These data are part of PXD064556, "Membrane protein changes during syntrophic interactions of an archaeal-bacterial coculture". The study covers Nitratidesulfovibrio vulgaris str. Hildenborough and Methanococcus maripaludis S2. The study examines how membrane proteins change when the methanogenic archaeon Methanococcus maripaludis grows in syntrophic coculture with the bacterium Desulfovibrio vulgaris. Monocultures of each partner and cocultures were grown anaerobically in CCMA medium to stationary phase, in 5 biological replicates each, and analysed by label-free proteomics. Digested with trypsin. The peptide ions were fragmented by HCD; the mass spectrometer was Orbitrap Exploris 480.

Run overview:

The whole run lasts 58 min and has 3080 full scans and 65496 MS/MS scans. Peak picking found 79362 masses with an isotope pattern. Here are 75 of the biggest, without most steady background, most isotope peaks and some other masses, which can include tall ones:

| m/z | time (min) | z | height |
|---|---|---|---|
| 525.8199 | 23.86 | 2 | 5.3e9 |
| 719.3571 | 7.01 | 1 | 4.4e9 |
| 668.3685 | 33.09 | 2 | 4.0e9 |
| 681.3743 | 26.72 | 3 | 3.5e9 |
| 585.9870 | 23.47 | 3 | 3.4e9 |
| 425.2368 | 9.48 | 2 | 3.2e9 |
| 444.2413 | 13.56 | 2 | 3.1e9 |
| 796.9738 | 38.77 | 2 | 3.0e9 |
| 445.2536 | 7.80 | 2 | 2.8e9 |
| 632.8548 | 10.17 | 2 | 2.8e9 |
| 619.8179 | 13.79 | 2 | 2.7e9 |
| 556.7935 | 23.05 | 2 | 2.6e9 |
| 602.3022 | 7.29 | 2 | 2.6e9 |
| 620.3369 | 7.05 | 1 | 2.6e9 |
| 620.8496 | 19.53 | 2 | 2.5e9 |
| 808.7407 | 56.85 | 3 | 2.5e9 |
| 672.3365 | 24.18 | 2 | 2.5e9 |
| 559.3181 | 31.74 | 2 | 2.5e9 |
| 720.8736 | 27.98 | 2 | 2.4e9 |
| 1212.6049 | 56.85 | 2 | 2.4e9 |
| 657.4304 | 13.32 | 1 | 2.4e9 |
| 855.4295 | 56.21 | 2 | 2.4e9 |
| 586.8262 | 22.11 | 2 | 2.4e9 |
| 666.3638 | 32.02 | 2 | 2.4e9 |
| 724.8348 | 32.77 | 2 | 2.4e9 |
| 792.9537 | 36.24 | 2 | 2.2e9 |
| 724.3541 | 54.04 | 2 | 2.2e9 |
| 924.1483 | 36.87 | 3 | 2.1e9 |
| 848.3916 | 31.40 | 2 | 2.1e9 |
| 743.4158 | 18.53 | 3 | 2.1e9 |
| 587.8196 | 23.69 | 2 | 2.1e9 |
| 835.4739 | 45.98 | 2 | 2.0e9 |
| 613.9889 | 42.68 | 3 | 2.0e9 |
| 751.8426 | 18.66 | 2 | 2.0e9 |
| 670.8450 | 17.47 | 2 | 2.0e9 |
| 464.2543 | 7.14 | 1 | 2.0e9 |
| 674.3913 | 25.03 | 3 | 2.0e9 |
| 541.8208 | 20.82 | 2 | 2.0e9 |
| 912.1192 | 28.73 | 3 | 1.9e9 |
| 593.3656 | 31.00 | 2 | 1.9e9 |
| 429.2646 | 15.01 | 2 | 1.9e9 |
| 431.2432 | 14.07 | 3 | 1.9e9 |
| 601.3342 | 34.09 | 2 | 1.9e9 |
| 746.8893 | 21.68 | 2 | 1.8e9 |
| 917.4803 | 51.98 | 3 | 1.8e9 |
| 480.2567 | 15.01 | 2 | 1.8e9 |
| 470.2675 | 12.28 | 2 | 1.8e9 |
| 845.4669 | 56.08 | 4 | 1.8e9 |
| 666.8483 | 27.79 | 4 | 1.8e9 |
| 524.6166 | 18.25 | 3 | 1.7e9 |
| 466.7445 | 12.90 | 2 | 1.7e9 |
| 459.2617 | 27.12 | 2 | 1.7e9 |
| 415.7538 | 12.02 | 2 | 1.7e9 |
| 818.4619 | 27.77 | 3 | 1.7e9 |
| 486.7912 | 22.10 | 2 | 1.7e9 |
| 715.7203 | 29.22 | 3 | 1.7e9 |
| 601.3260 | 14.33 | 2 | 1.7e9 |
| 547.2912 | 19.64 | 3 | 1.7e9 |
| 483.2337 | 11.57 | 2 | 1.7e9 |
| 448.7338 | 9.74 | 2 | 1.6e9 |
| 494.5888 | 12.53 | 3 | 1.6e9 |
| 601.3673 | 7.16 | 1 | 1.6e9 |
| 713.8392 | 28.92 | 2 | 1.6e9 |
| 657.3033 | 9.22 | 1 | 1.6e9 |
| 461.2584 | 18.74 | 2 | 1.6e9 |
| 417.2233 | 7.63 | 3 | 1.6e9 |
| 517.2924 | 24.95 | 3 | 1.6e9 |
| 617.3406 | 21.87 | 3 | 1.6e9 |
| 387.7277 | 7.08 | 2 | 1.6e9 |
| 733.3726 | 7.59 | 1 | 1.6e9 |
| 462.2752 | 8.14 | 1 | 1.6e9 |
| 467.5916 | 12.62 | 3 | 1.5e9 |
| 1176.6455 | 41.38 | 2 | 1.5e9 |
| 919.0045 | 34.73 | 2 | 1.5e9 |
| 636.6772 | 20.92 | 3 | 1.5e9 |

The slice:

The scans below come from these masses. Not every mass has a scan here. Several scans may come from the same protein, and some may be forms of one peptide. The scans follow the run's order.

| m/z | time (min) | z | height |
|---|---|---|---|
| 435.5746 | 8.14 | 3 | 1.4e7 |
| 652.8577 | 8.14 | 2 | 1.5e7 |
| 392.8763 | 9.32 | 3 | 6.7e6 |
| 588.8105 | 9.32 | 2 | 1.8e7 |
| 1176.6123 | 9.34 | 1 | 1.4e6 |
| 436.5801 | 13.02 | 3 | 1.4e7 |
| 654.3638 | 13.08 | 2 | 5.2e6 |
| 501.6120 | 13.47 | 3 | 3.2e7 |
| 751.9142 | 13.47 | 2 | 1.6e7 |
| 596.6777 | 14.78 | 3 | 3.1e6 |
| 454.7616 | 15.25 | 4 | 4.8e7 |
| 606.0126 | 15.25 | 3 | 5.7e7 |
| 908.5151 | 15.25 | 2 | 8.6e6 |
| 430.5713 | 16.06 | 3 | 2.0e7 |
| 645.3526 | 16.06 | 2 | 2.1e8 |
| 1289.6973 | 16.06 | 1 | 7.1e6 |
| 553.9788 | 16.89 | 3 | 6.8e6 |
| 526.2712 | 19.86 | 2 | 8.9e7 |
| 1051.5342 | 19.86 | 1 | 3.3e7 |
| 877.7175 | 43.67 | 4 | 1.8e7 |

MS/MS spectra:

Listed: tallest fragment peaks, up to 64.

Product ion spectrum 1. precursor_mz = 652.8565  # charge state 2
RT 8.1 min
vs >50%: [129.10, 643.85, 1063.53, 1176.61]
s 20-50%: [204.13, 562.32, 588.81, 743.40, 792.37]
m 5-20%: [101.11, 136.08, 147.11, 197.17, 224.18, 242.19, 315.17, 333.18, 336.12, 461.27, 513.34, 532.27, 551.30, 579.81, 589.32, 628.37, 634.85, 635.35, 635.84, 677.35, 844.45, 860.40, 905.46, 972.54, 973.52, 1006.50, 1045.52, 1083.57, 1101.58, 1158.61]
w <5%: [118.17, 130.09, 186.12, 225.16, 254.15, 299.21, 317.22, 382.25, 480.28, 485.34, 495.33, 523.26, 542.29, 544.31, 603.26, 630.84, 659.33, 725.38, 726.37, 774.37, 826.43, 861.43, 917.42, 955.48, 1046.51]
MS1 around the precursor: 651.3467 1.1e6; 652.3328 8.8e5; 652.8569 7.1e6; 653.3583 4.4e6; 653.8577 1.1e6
Possible peptides:
1. KLGTIDDTKEGK	99%
Assigned peaks:
- a1, 101.11
- y1-H2O, 129.10
- y1-NH3, 130.09
- y1, 147.11
- y2-H2O, 186.12
- y2, 204.13
- b2-H2O, 224.18
- b2-NH3, 225.16
- b2, 242.19
- b3, 299.21
- y3-H2O, 315.17
- y3, 333.18
- b4-H2O, 382.25
- y4, 461.27
- a5, 485.34
- b5-H2O, 495.33
- b5, 513.34
- y10-H2O²⁺, 523.26
- y10²⁺, 532.27
- b10-H2O²⁺, 542.29
- y5-H2O, 544.31
- b10²⁺, 551.30
- y5, 562.32
- b11²⁺, 579.81
- y11²⁺, 588.81
- b6, 628.37
- precursor-H2O²⁺, 643.85
- y6-H2O, 659.33
- y6, 677.35
- b7-H2O, 725.38
- b7-NH3, 726.37
- b7, 743.40
- y7-H2O, 774.37
- y7, 792.37
- b8-H2O, 826.43
- b8, 844.45
- y8, 905.46
- b9, 972.54
- y9, 1006.50
- y10-H2O, 1045.52
- y10-NH3, 1046.51
- y10, 1063.53
- b10-H2O, 1083.57
- b10, 1101.58
- b11, 1158.61
- y11, 1176.61

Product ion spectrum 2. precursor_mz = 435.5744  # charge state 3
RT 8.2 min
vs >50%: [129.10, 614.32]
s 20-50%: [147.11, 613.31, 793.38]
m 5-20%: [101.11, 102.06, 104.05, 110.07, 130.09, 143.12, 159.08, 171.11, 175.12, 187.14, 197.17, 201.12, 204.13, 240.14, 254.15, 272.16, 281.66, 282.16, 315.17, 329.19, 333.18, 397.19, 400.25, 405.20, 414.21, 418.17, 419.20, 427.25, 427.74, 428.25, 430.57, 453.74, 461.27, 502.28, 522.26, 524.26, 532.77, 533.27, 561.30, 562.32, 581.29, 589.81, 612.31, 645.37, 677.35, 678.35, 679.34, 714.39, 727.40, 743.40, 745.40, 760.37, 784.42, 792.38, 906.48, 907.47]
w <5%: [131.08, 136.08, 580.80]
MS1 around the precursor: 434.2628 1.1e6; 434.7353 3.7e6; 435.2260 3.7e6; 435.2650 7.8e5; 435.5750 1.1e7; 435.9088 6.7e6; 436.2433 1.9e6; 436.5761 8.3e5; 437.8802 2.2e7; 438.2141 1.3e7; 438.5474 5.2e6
Same neutral mass as scan 1, at another charge and at about the same time. Shared peaks include that scan's b7, y1, y2, y3, y4, y5, y6 and y7.
Possible peptides:
1. KLGTIDDTKEGK	99%
Assigned peaks:
- a1, 101.11
- immonium E, 102.06
- y1-H2O, 129.10
- y1-NH3, 130.09
- y1, 147.11
- y2, 204.13
- y5²⁺, 281.66
- y3-H2O, 315.17
- y3, 333.18
- b4, 400.25
- b8-NH3²⁺, 414.21
- y4, 461.27
- y5, 562.32
- y6, 677.35
- b7, 743.40
- y7, 792.38

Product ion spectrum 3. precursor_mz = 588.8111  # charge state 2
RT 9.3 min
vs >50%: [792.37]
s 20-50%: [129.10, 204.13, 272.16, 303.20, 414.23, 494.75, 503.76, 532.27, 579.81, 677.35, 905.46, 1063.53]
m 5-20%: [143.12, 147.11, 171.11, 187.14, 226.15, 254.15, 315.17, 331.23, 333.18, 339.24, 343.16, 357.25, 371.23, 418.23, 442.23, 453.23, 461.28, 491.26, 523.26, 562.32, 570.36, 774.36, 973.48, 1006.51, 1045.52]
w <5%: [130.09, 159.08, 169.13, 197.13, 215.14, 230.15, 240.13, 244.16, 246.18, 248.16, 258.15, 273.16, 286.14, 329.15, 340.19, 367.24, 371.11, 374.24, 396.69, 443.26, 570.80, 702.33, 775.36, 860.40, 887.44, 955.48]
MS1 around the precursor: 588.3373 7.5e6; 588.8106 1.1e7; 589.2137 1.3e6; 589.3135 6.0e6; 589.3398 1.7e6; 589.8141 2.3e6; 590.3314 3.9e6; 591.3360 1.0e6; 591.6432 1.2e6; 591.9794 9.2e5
Relative to scan 1, the neutral mass is about 128.09 Da lighter. Shared peaks include scan 1's y4, y5, y6, y7, y8, y9, y10 and y10²⁺. Shifted by that mass: that scan's b3 to 171.11 (b2 here), b10 to 973.48 (b9 here).
Possible peptides:
1. LGTIDDTKEGK	99%
Assigned peaks:
- y1-H2O, 129.10
- y1-NH3, 130.09
- a2, 143.12
- y1, 147.11
- internal-GT, 159.08
- b2, 171.11
- internal-TI-CO, 187.14
- internal-TI-H2O, 197.13
- y2, 204.13
- internal-TI, 215.14
- internal-TK, 230.15
- internal-KE-H2O, 240.13
- a3, 244.16
- b3-H2O, 254.15
- internal-KE, 258.15
- b3, 272.16
- y3-H2O, 315.17
- y3, 333.18
- b4-H2O, 367.24
- y7²⁺, 396.69
- y8²⁺, 453.23
- y4, 461.28
- y9-H2O²⁺, 494.75
- y9²⁺, 503.76
- y10-H2O²⁺, 523.26
- y10²⁺, 532.27
- y5, 562.32
- precursor-H2O²⁺, 579.81
- y6, 677.35
- y7-H2O, 774.36
- y7-NH3, 775.36
- y7, 792.37
- y8-H2O, 887.44
- y8, 905.46
- b9-H2O, 955.48
- b9, 973.48
- y9, 1006.51
- y10-H2O, 1045.52
- y10, 1063.53

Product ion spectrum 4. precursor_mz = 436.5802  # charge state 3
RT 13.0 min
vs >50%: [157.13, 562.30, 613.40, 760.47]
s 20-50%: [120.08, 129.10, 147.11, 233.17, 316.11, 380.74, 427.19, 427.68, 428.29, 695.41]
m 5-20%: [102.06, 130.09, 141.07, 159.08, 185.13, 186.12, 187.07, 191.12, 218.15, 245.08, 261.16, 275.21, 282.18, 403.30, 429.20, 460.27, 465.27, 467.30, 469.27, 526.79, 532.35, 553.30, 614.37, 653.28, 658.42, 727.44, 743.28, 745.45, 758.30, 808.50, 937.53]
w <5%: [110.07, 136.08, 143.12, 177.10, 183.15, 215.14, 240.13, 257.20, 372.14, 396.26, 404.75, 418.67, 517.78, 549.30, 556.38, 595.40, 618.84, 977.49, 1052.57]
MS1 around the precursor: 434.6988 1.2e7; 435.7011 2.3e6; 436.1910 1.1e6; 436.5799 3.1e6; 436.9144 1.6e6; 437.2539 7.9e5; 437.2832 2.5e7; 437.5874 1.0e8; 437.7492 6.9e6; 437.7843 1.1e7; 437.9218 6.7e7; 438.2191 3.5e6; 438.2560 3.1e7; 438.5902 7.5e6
Possible peptides:
1. AIADEIYEKKK	99%
Assigned peaks:
- immonium E, 102.06
- y1-H2O, 129.10
- y1-NH3, 130.09
- immonium Y, 136.08
- y1, 147.11
- a2, 157.13
- b2, 185.13
- y2-H2O, 257.20
- y2, 275.21
- internal-ADE, 316.11
- y3, 403.30
- y6²⁺, 404.75
- internal-IADE, 429.20
- y7-H2O²⁺, 460.27
- y7²⁺, 469.27
- y8-H2O²⁺, 517.78
- y8²⁺, 526.79
- y4, 532.35
- internal-YEKK, 549.30
- y9-H2O²⁺, 553.30
- y9²⁺, 562.30
- y10²⁺, 618.84
- y5, 695.41
- y6, 808.50
- y7, 937.53
- y8, 1052.57

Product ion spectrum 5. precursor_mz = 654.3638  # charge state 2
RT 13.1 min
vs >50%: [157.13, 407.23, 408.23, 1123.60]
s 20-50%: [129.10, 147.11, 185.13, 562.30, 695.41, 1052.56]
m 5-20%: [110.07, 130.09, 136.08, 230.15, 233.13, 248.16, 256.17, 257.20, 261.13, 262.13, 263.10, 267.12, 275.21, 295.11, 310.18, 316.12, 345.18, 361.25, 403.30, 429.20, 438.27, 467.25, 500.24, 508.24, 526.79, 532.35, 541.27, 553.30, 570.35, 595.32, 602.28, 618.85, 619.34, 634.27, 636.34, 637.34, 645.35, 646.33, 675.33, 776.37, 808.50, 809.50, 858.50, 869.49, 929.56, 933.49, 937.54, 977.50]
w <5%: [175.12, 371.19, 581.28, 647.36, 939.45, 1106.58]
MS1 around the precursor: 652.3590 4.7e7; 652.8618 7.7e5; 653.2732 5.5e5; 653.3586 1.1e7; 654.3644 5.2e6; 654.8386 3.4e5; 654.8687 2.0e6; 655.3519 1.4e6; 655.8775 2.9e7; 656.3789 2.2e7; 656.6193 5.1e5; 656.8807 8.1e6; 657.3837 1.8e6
Same neutral mass as scan 4, at another charge and at about the same time. The peaks in common include that scan's y3, y4, y5, y7, y8, y8²⁺, y9²⁺ and y10²⁺.
Possible peptides:
1. AIADEIYEKKK	99%
Assigned peaks:
- y1-H2O, 129.10
- y1-NH3, 130.09
- immonium Y, 136.08
- y1, 147.11
- a2, 157.13
- b2, 185.13
- y2-H2O, 257.20
- y2, 275.21
- internal-ADE, 316.12
- b4, 371.19
- y3, 403.30
- internal-IADE, 429.20
- b5, 500.24
- y8²⁺, 526.79
- y4, 532.35
- y9-H2O²⁺, 553.30
- y9²⁺, 562.30
- y10²⁺, 618.85
- y5, 695.41
- y7, 937.54
- y8, 1052.56
- y9-NH3, 1106.58
- y9, 1123.60

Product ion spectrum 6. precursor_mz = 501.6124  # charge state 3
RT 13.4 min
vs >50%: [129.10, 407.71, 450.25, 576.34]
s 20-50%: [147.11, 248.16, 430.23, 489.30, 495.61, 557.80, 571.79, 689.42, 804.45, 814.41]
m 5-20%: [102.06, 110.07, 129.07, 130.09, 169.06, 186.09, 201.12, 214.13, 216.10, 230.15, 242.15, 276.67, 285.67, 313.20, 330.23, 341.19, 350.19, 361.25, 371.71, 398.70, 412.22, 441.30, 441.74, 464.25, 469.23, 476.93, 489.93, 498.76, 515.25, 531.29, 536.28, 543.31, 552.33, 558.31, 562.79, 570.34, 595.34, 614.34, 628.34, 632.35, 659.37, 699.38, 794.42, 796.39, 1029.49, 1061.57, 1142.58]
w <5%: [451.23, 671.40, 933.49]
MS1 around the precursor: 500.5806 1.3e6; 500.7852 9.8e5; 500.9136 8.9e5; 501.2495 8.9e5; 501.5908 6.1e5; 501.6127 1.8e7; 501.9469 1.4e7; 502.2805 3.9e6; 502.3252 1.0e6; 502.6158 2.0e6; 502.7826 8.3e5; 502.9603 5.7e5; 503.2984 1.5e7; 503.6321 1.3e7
Possible peptides:
1. GRVKEEDISGALTK	99%
Assigned peaks:
- immonium E, 102.06
- internal-GA, 129.07
- y1-H2O, 129.10
- y1-NH3, 130.09
- y1, 147.11
- internal-IS, 201.12
- b2, 214.13
- internal-SGA, 216.10
- y2-H2O, 230.15
- internal-GAL, 242.15
- y2, 248.16
- b5-H2O²⁺, 276.67
- b5²⁺, 285.67
- b3, 313.20
- b6-H2O²⁺, 341.19
- b6²⁺, 350.19
- y3, 361.25
- b7-H2O²⁺, 398.70
- b7²⁺, 407.71
- b8²⁺, 464.25
- y5, 489.30
- precursor-H2O³⁺, 495.61
- b9-H2O²⁺, 498.76
- b10²⁺, 536.28
- b5-H2O, 552.33
- b11-H2O²⁺, 562.79
- b5, 570.34
- b11²⁺, 571.79
- y6, 576.34
- b12²⁺, 628.34
- y7-H2O, 671.40
- y7, 689.42
- b6, 699.38
- b7-H2O, 796.39
- y8, 804.45
- b7, 814.41
- y9, 933.49
- b11, 1142.58

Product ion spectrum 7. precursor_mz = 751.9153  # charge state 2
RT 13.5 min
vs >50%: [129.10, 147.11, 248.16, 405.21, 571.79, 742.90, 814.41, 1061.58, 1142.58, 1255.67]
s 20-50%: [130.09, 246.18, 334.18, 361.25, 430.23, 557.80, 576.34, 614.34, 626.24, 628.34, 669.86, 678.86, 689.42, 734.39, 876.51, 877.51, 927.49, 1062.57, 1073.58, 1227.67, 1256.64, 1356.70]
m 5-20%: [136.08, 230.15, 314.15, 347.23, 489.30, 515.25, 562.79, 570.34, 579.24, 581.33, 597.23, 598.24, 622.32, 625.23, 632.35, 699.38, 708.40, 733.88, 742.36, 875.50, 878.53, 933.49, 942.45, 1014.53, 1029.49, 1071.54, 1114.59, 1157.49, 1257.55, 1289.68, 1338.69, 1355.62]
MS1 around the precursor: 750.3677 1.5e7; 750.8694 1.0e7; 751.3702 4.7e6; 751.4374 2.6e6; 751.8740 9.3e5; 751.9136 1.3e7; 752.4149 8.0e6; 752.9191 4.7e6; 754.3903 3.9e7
The same neutral mass as scan 6, in a different charge state and at about the same time. The peaks in common include scan 6's b12²⁺, y1, y2, y3, y5, y6, y7 and y9.
Possible peptides:
1. GRVKEEDISGALTK	99%
Assigned peaks:
- y1-H2O, 129.10
- y1-NH3, 130.09
- y1, 147.11
- y2-H2O, 230.15
- y2, 248.16
- y3, 361.25
- y5, 489.30
- b11-H2O²⁺, 562.79
- b5, 570.34
- b11²⁺, 571.79
- y6, 576.34
- b12²⁺, 628.34
- b13-H2O²⁺, 669.86
- b13²⁺, 678.86
- y7, 689.42
- b6, 699.38
- precursor-H2O²⁺, 742.90
- b7, 814.41
- b8, 927.49
- y9, 933.49
- b9, 1014.53
- b10, 1071.54
- a11, 1114.59
- b11, 1142.58
- a12, 1227.67
- b12, 1255.67
- y12, 1289.68
- b13-H2O, 1338.69
- b13, 1356.70

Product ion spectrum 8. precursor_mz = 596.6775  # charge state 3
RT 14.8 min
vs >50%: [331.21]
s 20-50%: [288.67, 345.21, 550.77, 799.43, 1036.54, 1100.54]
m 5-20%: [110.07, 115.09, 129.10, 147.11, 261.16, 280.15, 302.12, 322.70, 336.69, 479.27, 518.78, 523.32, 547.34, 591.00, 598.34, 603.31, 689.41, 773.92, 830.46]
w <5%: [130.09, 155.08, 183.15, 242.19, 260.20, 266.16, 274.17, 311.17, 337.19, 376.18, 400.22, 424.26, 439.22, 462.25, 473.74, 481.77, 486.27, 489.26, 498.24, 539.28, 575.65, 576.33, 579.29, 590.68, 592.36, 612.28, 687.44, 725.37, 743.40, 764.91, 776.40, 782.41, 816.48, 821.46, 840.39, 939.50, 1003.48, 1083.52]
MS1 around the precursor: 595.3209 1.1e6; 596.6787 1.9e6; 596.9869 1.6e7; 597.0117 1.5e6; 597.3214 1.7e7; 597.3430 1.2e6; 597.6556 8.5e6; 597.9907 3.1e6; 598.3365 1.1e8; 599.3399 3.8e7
Compared with scan 2, this peptide measures about 483.31 Da heavier. Shared peaks include that scan's b7 and y1. Moved by the same mass, divided by the ion's charge: that scan's y2 to 687.44 (y6 here), y3 to 816.48 (y7 here), y5²⁺ to 523.32 (y9²⁺ here).
Possible peptides:
1. KLGTIDDTKEGKEILK	90%
Assigned peaks:
- y1-H2O, 129.10
- y1-NH3, 130.09
- y1, 147.11
- b2, 242.19
- y2, 260.20
- y9²⁺, 523.32
- precursor-H2O³⁺, 590.68
- precursor-NH3³⁺, 591.00
- y6, 687.44
- b7, 743.40
- b14²⁺, 764.91
- y14²⁺, 773.92
- y7, 816.48
- b15²⁺, 821.46
- y15²⁺, 830.46
Looks chimeric with: HKVNPIPGM(ox)PVNIDNK, charge 3, m/z 596.99; its peaks: y2 261.16, y3 376.18, b4 479.27, y4 489.26, b5 576.33, y5 603.31, b6 689.41, y7 799.43, y10 1100.54

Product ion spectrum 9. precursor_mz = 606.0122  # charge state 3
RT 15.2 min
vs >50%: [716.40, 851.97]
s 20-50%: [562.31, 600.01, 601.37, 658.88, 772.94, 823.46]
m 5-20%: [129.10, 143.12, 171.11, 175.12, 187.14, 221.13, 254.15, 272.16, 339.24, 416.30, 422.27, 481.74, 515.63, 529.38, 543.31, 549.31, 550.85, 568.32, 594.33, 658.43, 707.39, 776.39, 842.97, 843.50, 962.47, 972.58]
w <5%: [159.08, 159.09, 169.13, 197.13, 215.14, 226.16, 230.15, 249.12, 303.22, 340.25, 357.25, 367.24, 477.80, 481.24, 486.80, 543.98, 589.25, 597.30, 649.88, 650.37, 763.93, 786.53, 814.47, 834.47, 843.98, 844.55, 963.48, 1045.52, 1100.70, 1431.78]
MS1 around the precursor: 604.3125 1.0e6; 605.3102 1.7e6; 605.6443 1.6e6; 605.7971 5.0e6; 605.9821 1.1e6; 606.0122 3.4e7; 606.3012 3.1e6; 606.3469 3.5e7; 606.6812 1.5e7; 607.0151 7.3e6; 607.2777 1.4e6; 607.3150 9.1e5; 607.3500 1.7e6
Relative to scan 3, the neutral mass is about 639.41 Da heavier. Shared peaks include scan 3's b2 and b3. Shifted by that mass, divided by the ion's charge: that scan's y1 to 786.53 (y6 here), y3 to 972.58 (y8 here), y7 to 1431.78 (y12 here), y7²⁺ to 716.40 (y12²⁺ here), y8²⁺ to 772.94 (y13²⁺ here).
Possible peptides:
1. LGTIDDTKEGKEILKR	99%
Assigned peaks:
- a2, 143.12
- internal-GT, 159.08
- b2, 171.11
- y1, 175.12
- internal-TI-CO, 187.14
- internal-TI-H2O, 197.13
- internal-TI, 215.14
- internal-TK, 230.15
- b3-H2O, 254.15
- b3, 272.16
- y2, 303.22
- b4-H2O, 367.24
- y3, 416.30
- y7²⁺, 422.27
- y8²⁺, 486.80
- y13³⁺, 515.63
- y4, 529.38
- y14³⁺, 549.31
- y9²⁺, 550.85
- y15³⁺, 568.32
- precursor-H2O³⁺, 600.01
- y10²⁺, 601.37
- y11-H2O²⁺, 649.88
- y11-NH3²⁺, 650.37
- y5, 658.43
- y11²⁺, 658.88
- y12-H2O²⁺, 707.39
- y12²⁺, 716.40
- y13-H2O²⁺, 763.93
- y13²⁺, 772.94
- y6, 786.53
- y14²⁺, 823.46
- y15-H2O²⁺, 842.97
- y15²⁺, 851.97
- y8, 972.58
- y12, 1431.78

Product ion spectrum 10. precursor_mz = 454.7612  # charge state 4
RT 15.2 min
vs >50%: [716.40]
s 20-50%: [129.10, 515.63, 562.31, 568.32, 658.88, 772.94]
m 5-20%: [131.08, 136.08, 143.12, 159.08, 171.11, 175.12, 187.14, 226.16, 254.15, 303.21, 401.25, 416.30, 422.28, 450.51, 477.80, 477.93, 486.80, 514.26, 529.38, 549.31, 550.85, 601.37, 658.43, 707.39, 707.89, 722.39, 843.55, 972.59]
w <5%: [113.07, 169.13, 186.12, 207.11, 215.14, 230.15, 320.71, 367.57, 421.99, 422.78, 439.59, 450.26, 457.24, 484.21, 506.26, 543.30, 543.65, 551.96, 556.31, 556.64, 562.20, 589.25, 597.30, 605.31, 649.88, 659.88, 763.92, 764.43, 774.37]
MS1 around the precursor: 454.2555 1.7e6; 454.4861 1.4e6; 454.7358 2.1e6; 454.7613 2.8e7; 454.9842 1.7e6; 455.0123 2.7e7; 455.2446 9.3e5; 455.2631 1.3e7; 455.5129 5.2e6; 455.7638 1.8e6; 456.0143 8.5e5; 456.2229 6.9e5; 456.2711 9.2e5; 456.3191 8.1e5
Same neutral mass as scan 9, in a different charge state and at about the same time. The peaks in common include scan 9's y9²⁺, y10²⁺, y11²⁺, y12²⁺, y13²⁺, y13³⁺, y14³⁺ and y15³⁺.
Possible peptides:
1. LGTIDDTKEGKEILKR	99%
Assigned peaks:
- internal-GT-CO, 131.08
- a2, 143.12
- internal-GT, 159.08
- b2, 171.11
- y1, 175.12
- internal-GK, 186.12
- internal-TI-CO, 187.14
- internal-TI, 215.14
- internal-TK, 230.15
- b3-H2O, 254.15
- y2, 303.21
- y5-H2O²⁺, 320.71
- y9³⁺, 367.57
- y10³⁺, 401.25
- y3, 416.30
- y11³⁺, 439.59
- precursor-H2O⁴⁺, 450.26
- precursor-H2O⁴⁺ M+1, 450.51
- y8-H2O²⁺, 477.80
- y12³⁺, 477.93
- y8²⁺, 486.80
- y13³⁺, 515.63
- y4, 529.38
- y14³⁺, 549.31
- y9²⁺, 550.85
- y15³⁺, 568.32
- y10²⁺, 601.37
- y11-H2O²⁺, 649.88
- y5, 658.43
- y11²⁺, 658.88
- y12-H2O²⁺, 707.39
- y12-NH3²⁺, 707.89
- y12²⁺, 716.40
- y13²⁺, 772.94
- y7, 843.55
- y8, 972.59

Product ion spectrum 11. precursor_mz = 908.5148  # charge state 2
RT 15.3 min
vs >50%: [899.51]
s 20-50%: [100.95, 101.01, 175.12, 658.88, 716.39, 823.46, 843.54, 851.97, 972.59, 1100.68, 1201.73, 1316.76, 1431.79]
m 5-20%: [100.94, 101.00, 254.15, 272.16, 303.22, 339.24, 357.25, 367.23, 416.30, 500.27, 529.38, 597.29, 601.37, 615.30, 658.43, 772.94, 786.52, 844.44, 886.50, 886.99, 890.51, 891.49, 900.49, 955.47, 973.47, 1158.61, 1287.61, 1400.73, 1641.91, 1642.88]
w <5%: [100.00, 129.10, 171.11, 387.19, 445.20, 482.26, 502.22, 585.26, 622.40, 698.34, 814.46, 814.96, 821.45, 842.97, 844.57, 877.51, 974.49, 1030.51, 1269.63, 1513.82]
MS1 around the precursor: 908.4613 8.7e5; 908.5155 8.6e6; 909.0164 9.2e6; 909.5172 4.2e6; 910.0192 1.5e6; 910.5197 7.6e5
Same neutral mass as scan 9, at another charge and at about the same time. Recurring here: scan 9's y8, y10²⁺, y11²⁺, y12, y12²⁺, y13²⁺, y14²⁺ and y15²⁺.
Possible peptides:
1. LGTIDDTKEGKEILKR	99%
Assigned peaks:
- b2, 171.11
- y1, 175.12
- b3-H2O, 254.15
- b3, 272.16
- y2, 303.22
- b4-H2O, 367.23
- internal-GTID, 387.19
- y3, 416.30
- internal-TIDD, 445.20
- b5-H2O, 482.26
- b5, 500.27
- y4, 529.38
- b6-H2O, 597.29
- y10²⁺, 601.37
- b6, 615.30
- y5, 658.43
- y11²⁺, 658.88
- b7-H2O, 698.34
- y12²⁺, 716.39
- y13²⁺, 772.94
- y6, 786.52
- y14-H2O²⁺, 814.46
- y14-H2O²⁺ M+1, 814.96
- y14²⁺, 823.46
- y15-H2O²⁺, 842.97
- y7, 843.54
- b8, 844.44
- y15²⁺, 851.97
- precursor-H2O²⁺, 899.51
- b9-H2O, 955.47
- y8, 972.59
- b10, 1030.51
- y9, 1100.68
- b11, 1158.61
- y10, 1201.73
- b12-H2O, 1269.63
- y11, 1316.76
- b13, 1400.73
- y12, 1431.79
- b14, 1513.82
- b15, 1641.91

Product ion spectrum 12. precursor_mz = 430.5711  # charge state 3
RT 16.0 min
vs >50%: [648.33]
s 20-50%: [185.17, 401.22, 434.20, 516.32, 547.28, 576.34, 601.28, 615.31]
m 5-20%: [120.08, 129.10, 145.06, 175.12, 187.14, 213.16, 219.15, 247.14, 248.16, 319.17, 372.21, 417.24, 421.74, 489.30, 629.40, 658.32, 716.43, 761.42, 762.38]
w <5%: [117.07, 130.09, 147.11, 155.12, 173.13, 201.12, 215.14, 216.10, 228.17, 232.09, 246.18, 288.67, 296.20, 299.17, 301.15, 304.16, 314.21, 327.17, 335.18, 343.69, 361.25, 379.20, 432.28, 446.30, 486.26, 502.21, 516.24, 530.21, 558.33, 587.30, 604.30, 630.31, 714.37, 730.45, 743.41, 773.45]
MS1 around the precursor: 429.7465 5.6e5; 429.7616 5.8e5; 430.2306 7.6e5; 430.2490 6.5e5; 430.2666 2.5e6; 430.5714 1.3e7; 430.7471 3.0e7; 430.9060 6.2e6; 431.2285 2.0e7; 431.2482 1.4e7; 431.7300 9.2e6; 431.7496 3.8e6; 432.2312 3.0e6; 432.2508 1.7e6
Relative to scan 6, the neutral mass is about 213.12 Da lighter. Recurring here: that scan's y1, y2, y3, y5 and y6. Moved by the same mass, divided by the ion's charge: that scan's b6 to 486.26 (b4 here), b7 to 601.28 (b5 here), b7²⁺ to 301.15 (b5²⁺ here).
Possible peptides:
1. VKEEDISGALTK	99%
Assigned peaks:
- y1-H2O, 129.10
- y1-NH3, 130.09
- y1, 147.11
- b2, 228.17
- y2, 248.16
- y6²⁺, 288.67
- b5²⁺, 301.15
- y3, 361.25
- y4, 432.28
- b4, 486.26
- y5, 489.30
- y6-H2O, 558.33
- y6, 576.34
- y11-NH3²⁺, 587.30
- b5, 601.28
- b6, 714.37
Looks chimeric with: SGSIVLER, charge 2, m/z 430.75; its peaks: b2 145.06, y1 175.12, b3 232.09, y2 304.16, y3 417.24, y4 516.32, y5 629.40, y6 716.43, y7 773.45

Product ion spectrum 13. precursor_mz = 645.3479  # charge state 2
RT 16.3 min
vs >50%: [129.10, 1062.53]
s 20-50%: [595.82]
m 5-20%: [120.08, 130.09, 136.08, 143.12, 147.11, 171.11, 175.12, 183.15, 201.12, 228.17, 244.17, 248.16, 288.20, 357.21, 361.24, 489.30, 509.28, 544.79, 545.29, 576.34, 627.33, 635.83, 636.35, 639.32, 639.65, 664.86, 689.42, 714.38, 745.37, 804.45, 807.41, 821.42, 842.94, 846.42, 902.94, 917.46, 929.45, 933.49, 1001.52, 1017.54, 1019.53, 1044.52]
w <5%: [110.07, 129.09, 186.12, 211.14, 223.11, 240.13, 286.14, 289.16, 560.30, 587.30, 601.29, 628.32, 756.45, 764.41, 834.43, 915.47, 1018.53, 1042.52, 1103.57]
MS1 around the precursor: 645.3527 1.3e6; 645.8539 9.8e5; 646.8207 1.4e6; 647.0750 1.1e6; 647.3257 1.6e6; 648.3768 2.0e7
Same neutral mass as scan 12, at another charge and at about the same time. Recurring here: scan 12's b2, b5, y1, y2, y3, y5 and y6.
Possible peptides:
1. VKEEDISGALTK	90%
Assigned peaks:
- y1-H2O, 129.10
- y1-NH3, 130.09
- y1, 147.11
- internal-IS, 201.12
- b2-NH3, 211.14
- b2, 228.17
- y2, 248.16
- b3, 357.21
- y3, 361.24
- y5, 489.30
- y6, 576.34
- y11-NH3²⁺, 587.30
- y11²⁺, 595.82
- b5, 601.29
- precursor-H2O²⁺, 636.35
- y7, 689.42
- y8, 804.45
- y9-H2O, 915.47
- b9, 929.45
- y9, 933.49
- y10-H2O, 1044.52
- y10, 1062.53

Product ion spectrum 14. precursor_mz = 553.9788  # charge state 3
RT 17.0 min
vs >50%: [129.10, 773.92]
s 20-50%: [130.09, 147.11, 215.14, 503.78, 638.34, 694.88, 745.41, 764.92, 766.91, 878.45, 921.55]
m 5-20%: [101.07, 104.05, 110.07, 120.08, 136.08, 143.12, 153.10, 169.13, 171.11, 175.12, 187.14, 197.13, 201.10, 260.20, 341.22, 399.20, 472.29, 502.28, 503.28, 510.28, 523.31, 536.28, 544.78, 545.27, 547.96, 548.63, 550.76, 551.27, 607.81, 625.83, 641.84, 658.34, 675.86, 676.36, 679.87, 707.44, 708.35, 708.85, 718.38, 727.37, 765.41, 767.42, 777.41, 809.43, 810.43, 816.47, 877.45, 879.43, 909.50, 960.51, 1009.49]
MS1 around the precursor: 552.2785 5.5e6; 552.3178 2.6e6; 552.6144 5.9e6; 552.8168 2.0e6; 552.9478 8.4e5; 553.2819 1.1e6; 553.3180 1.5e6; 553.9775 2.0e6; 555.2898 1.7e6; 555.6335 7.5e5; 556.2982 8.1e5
Compared with scan 8, this peptide measures about 128.10 Da lighter. Shared peaks include scan 8's y1, y2, y7, y9²⁺ and y14²⁺.
Possible peptides:
1. LGTIDDTKEGKEILK	99%
Assigned peaks:
- y1-H2O, 129.10
- y1-NH3, 130.09
- a2, 143.12
- y1, 147.11
- b2-H2O, 153.10
- b2, 171.11
- y3²⁺, 187.14
- y2, 260.20
- y9²⁺, 523.31
- y11²⁺, 638.34
- y12²⁺, 694.88
- y13²⁺, 745.41
- y14-H2O²⁺, 764.92
- y14-NH3²⁺, 765.41
- y14²⁺, 773.92
- y7, 816.47

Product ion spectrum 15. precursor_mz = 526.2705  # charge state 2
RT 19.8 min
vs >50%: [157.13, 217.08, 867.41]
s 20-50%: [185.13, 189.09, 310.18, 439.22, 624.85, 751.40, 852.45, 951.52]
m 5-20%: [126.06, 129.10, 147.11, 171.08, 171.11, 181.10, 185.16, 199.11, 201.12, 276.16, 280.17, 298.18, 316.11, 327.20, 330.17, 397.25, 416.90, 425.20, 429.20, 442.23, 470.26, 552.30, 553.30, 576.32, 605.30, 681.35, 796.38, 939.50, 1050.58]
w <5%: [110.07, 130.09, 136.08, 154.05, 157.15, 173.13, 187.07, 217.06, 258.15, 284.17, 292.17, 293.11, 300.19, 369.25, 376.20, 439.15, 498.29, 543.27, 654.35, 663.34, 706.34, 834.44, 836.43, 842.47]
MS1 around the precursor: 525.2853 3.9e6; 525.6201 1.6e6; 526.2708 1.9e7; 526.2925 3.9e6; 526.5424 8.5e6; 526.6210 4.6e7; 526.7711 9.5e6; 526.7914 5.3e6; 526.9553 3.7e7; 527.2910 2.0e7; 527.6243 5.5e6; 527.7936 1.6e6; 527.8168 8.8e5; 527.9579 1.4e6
Relative to scan 5, the neutral mass is about 256.19 Da lighter. Recurring here: scan 5's b2 and y1. Shifted by that mass: that scan's y4 to 276.16 (y2 here), y5 to 439.22 (y3 here), y7 to 681.35 (y5 here), y8 to 796.38 (y6 here), y9 to 867.41 (y7 here).
Possible peptides:
1. AIADEIYEK	99%
Assigned peaks:
- y1-H2O, 129.10
- y1-NH3, 130.09
- immonium Y, 136.08
- y1, 147.11
- a2, 157.13
- b2, 185.13
- y2-H2O, 258.15
- y2, 276.16
- internal-ADE, 316.11
- y7-H2O²⁺, 425.20
- internal-IADE, 429.20
- y3, 439.22
- y4, 552.30
- y5, 681.35
- y6, 796.38
- y7, 867.41
Looks chimeric with: SEIPTVVTPTKDYK, charge 3, m/z 526.62; its peaks: b2 217.08, y2 310.18, b3 330.17, y4 553.30, y6 751.40, y7 852.45, y8 951.52, y9 1050.58

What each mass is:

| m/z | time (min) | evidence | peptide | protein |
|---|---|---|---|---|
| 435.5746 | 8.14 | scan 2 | KLGTIDDTKEGK | Conserved hypothetical archaeal protein (Q6M158) |
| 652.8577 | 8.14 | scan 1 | KLGTIDDTKEGK | Conserved hypothetical archaeal protein (Q6M158) |
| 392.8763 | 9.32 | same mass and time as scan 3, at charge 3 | LGTIDDTKEGK | Conserved hypothetical archaeal protein (Q6M158) |
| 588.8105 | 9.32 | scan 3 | LGTIDDTKEGK | Conserved hypothetical archaeal protein (Q6M158) |
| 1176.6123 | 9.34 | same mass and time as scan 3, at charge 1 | LGTIDDTKEGK | Conserved hypothetical archaeal protein (Q6M158) |
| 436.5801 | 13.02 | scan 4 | AIADEIYEKKK | Conserved hypothetical archaeal protein (Q6M158) |
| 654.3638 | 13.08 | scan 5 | AIADEIYEKKK | Conserved hypothetical archaeal protein (Q6M158) |
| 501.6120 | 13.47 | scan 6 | GRVKEEDISGALTK | Conserved hypothetical archaeal protein (Q6M158) |
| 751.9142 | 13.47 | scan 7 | GRVKEEDISGALTK | Conserved hypothetical archaeal protein (Q6M158) |
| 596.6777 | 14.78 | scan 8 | KLGTIDDTKEGKEILK | Conserved hypothetical archaeal protein (Q6M158) |
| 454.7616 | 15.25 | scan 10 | LGTIDDTKEGKEILKR | Conserved hypothetical archaeal protein (Q6M158) |
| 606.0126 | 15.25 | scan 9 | LGTIDDTKEGKEILKR | Conserved hypothetical archaeal protein (Q6M158) |
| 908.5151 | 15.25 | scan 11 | LGTIDDTKEGKEILKR | Conserved hypothetical archaeal protein (Q6M158) |
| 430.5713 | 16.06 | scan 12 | VKEEDISGALTK | Conserved hypothetical archaeal protein (Q6M158) |
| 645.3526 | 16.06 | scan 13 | VKEEDISGALTK | Conserved hypothetical archaeal protein (Q6M158) |
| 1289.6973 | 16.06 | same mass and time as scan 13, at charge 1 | VKEEDISGALTK | Conserved hypothetical archaeal protein (Q6M158) |
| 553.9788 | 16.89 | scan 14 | LGTIDDTKEGKEILK | Conserved hypothetical archaeal protein (Q6M158) |
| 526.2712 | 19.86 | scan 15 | AIADEIYEK | Conserved hypothetical archaeal protein (Q6M158) |
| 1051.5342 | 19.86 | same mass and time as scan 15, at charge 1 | AIADEIYEK | Conserved hypothetical archaeal protein (Q6M158) |
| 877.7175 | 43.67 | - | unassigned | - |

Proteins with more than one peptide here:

- Scans 1, 2, 3, 4, 5, 6, 7, 8, 9, 10, 11, 12, 13, 14 and 15: 9 peptides of Conserved hypothetical archaeal protein (MMP0059, Q6M158). These scans cover residues 60-84 and 93-109 of its 140 residues.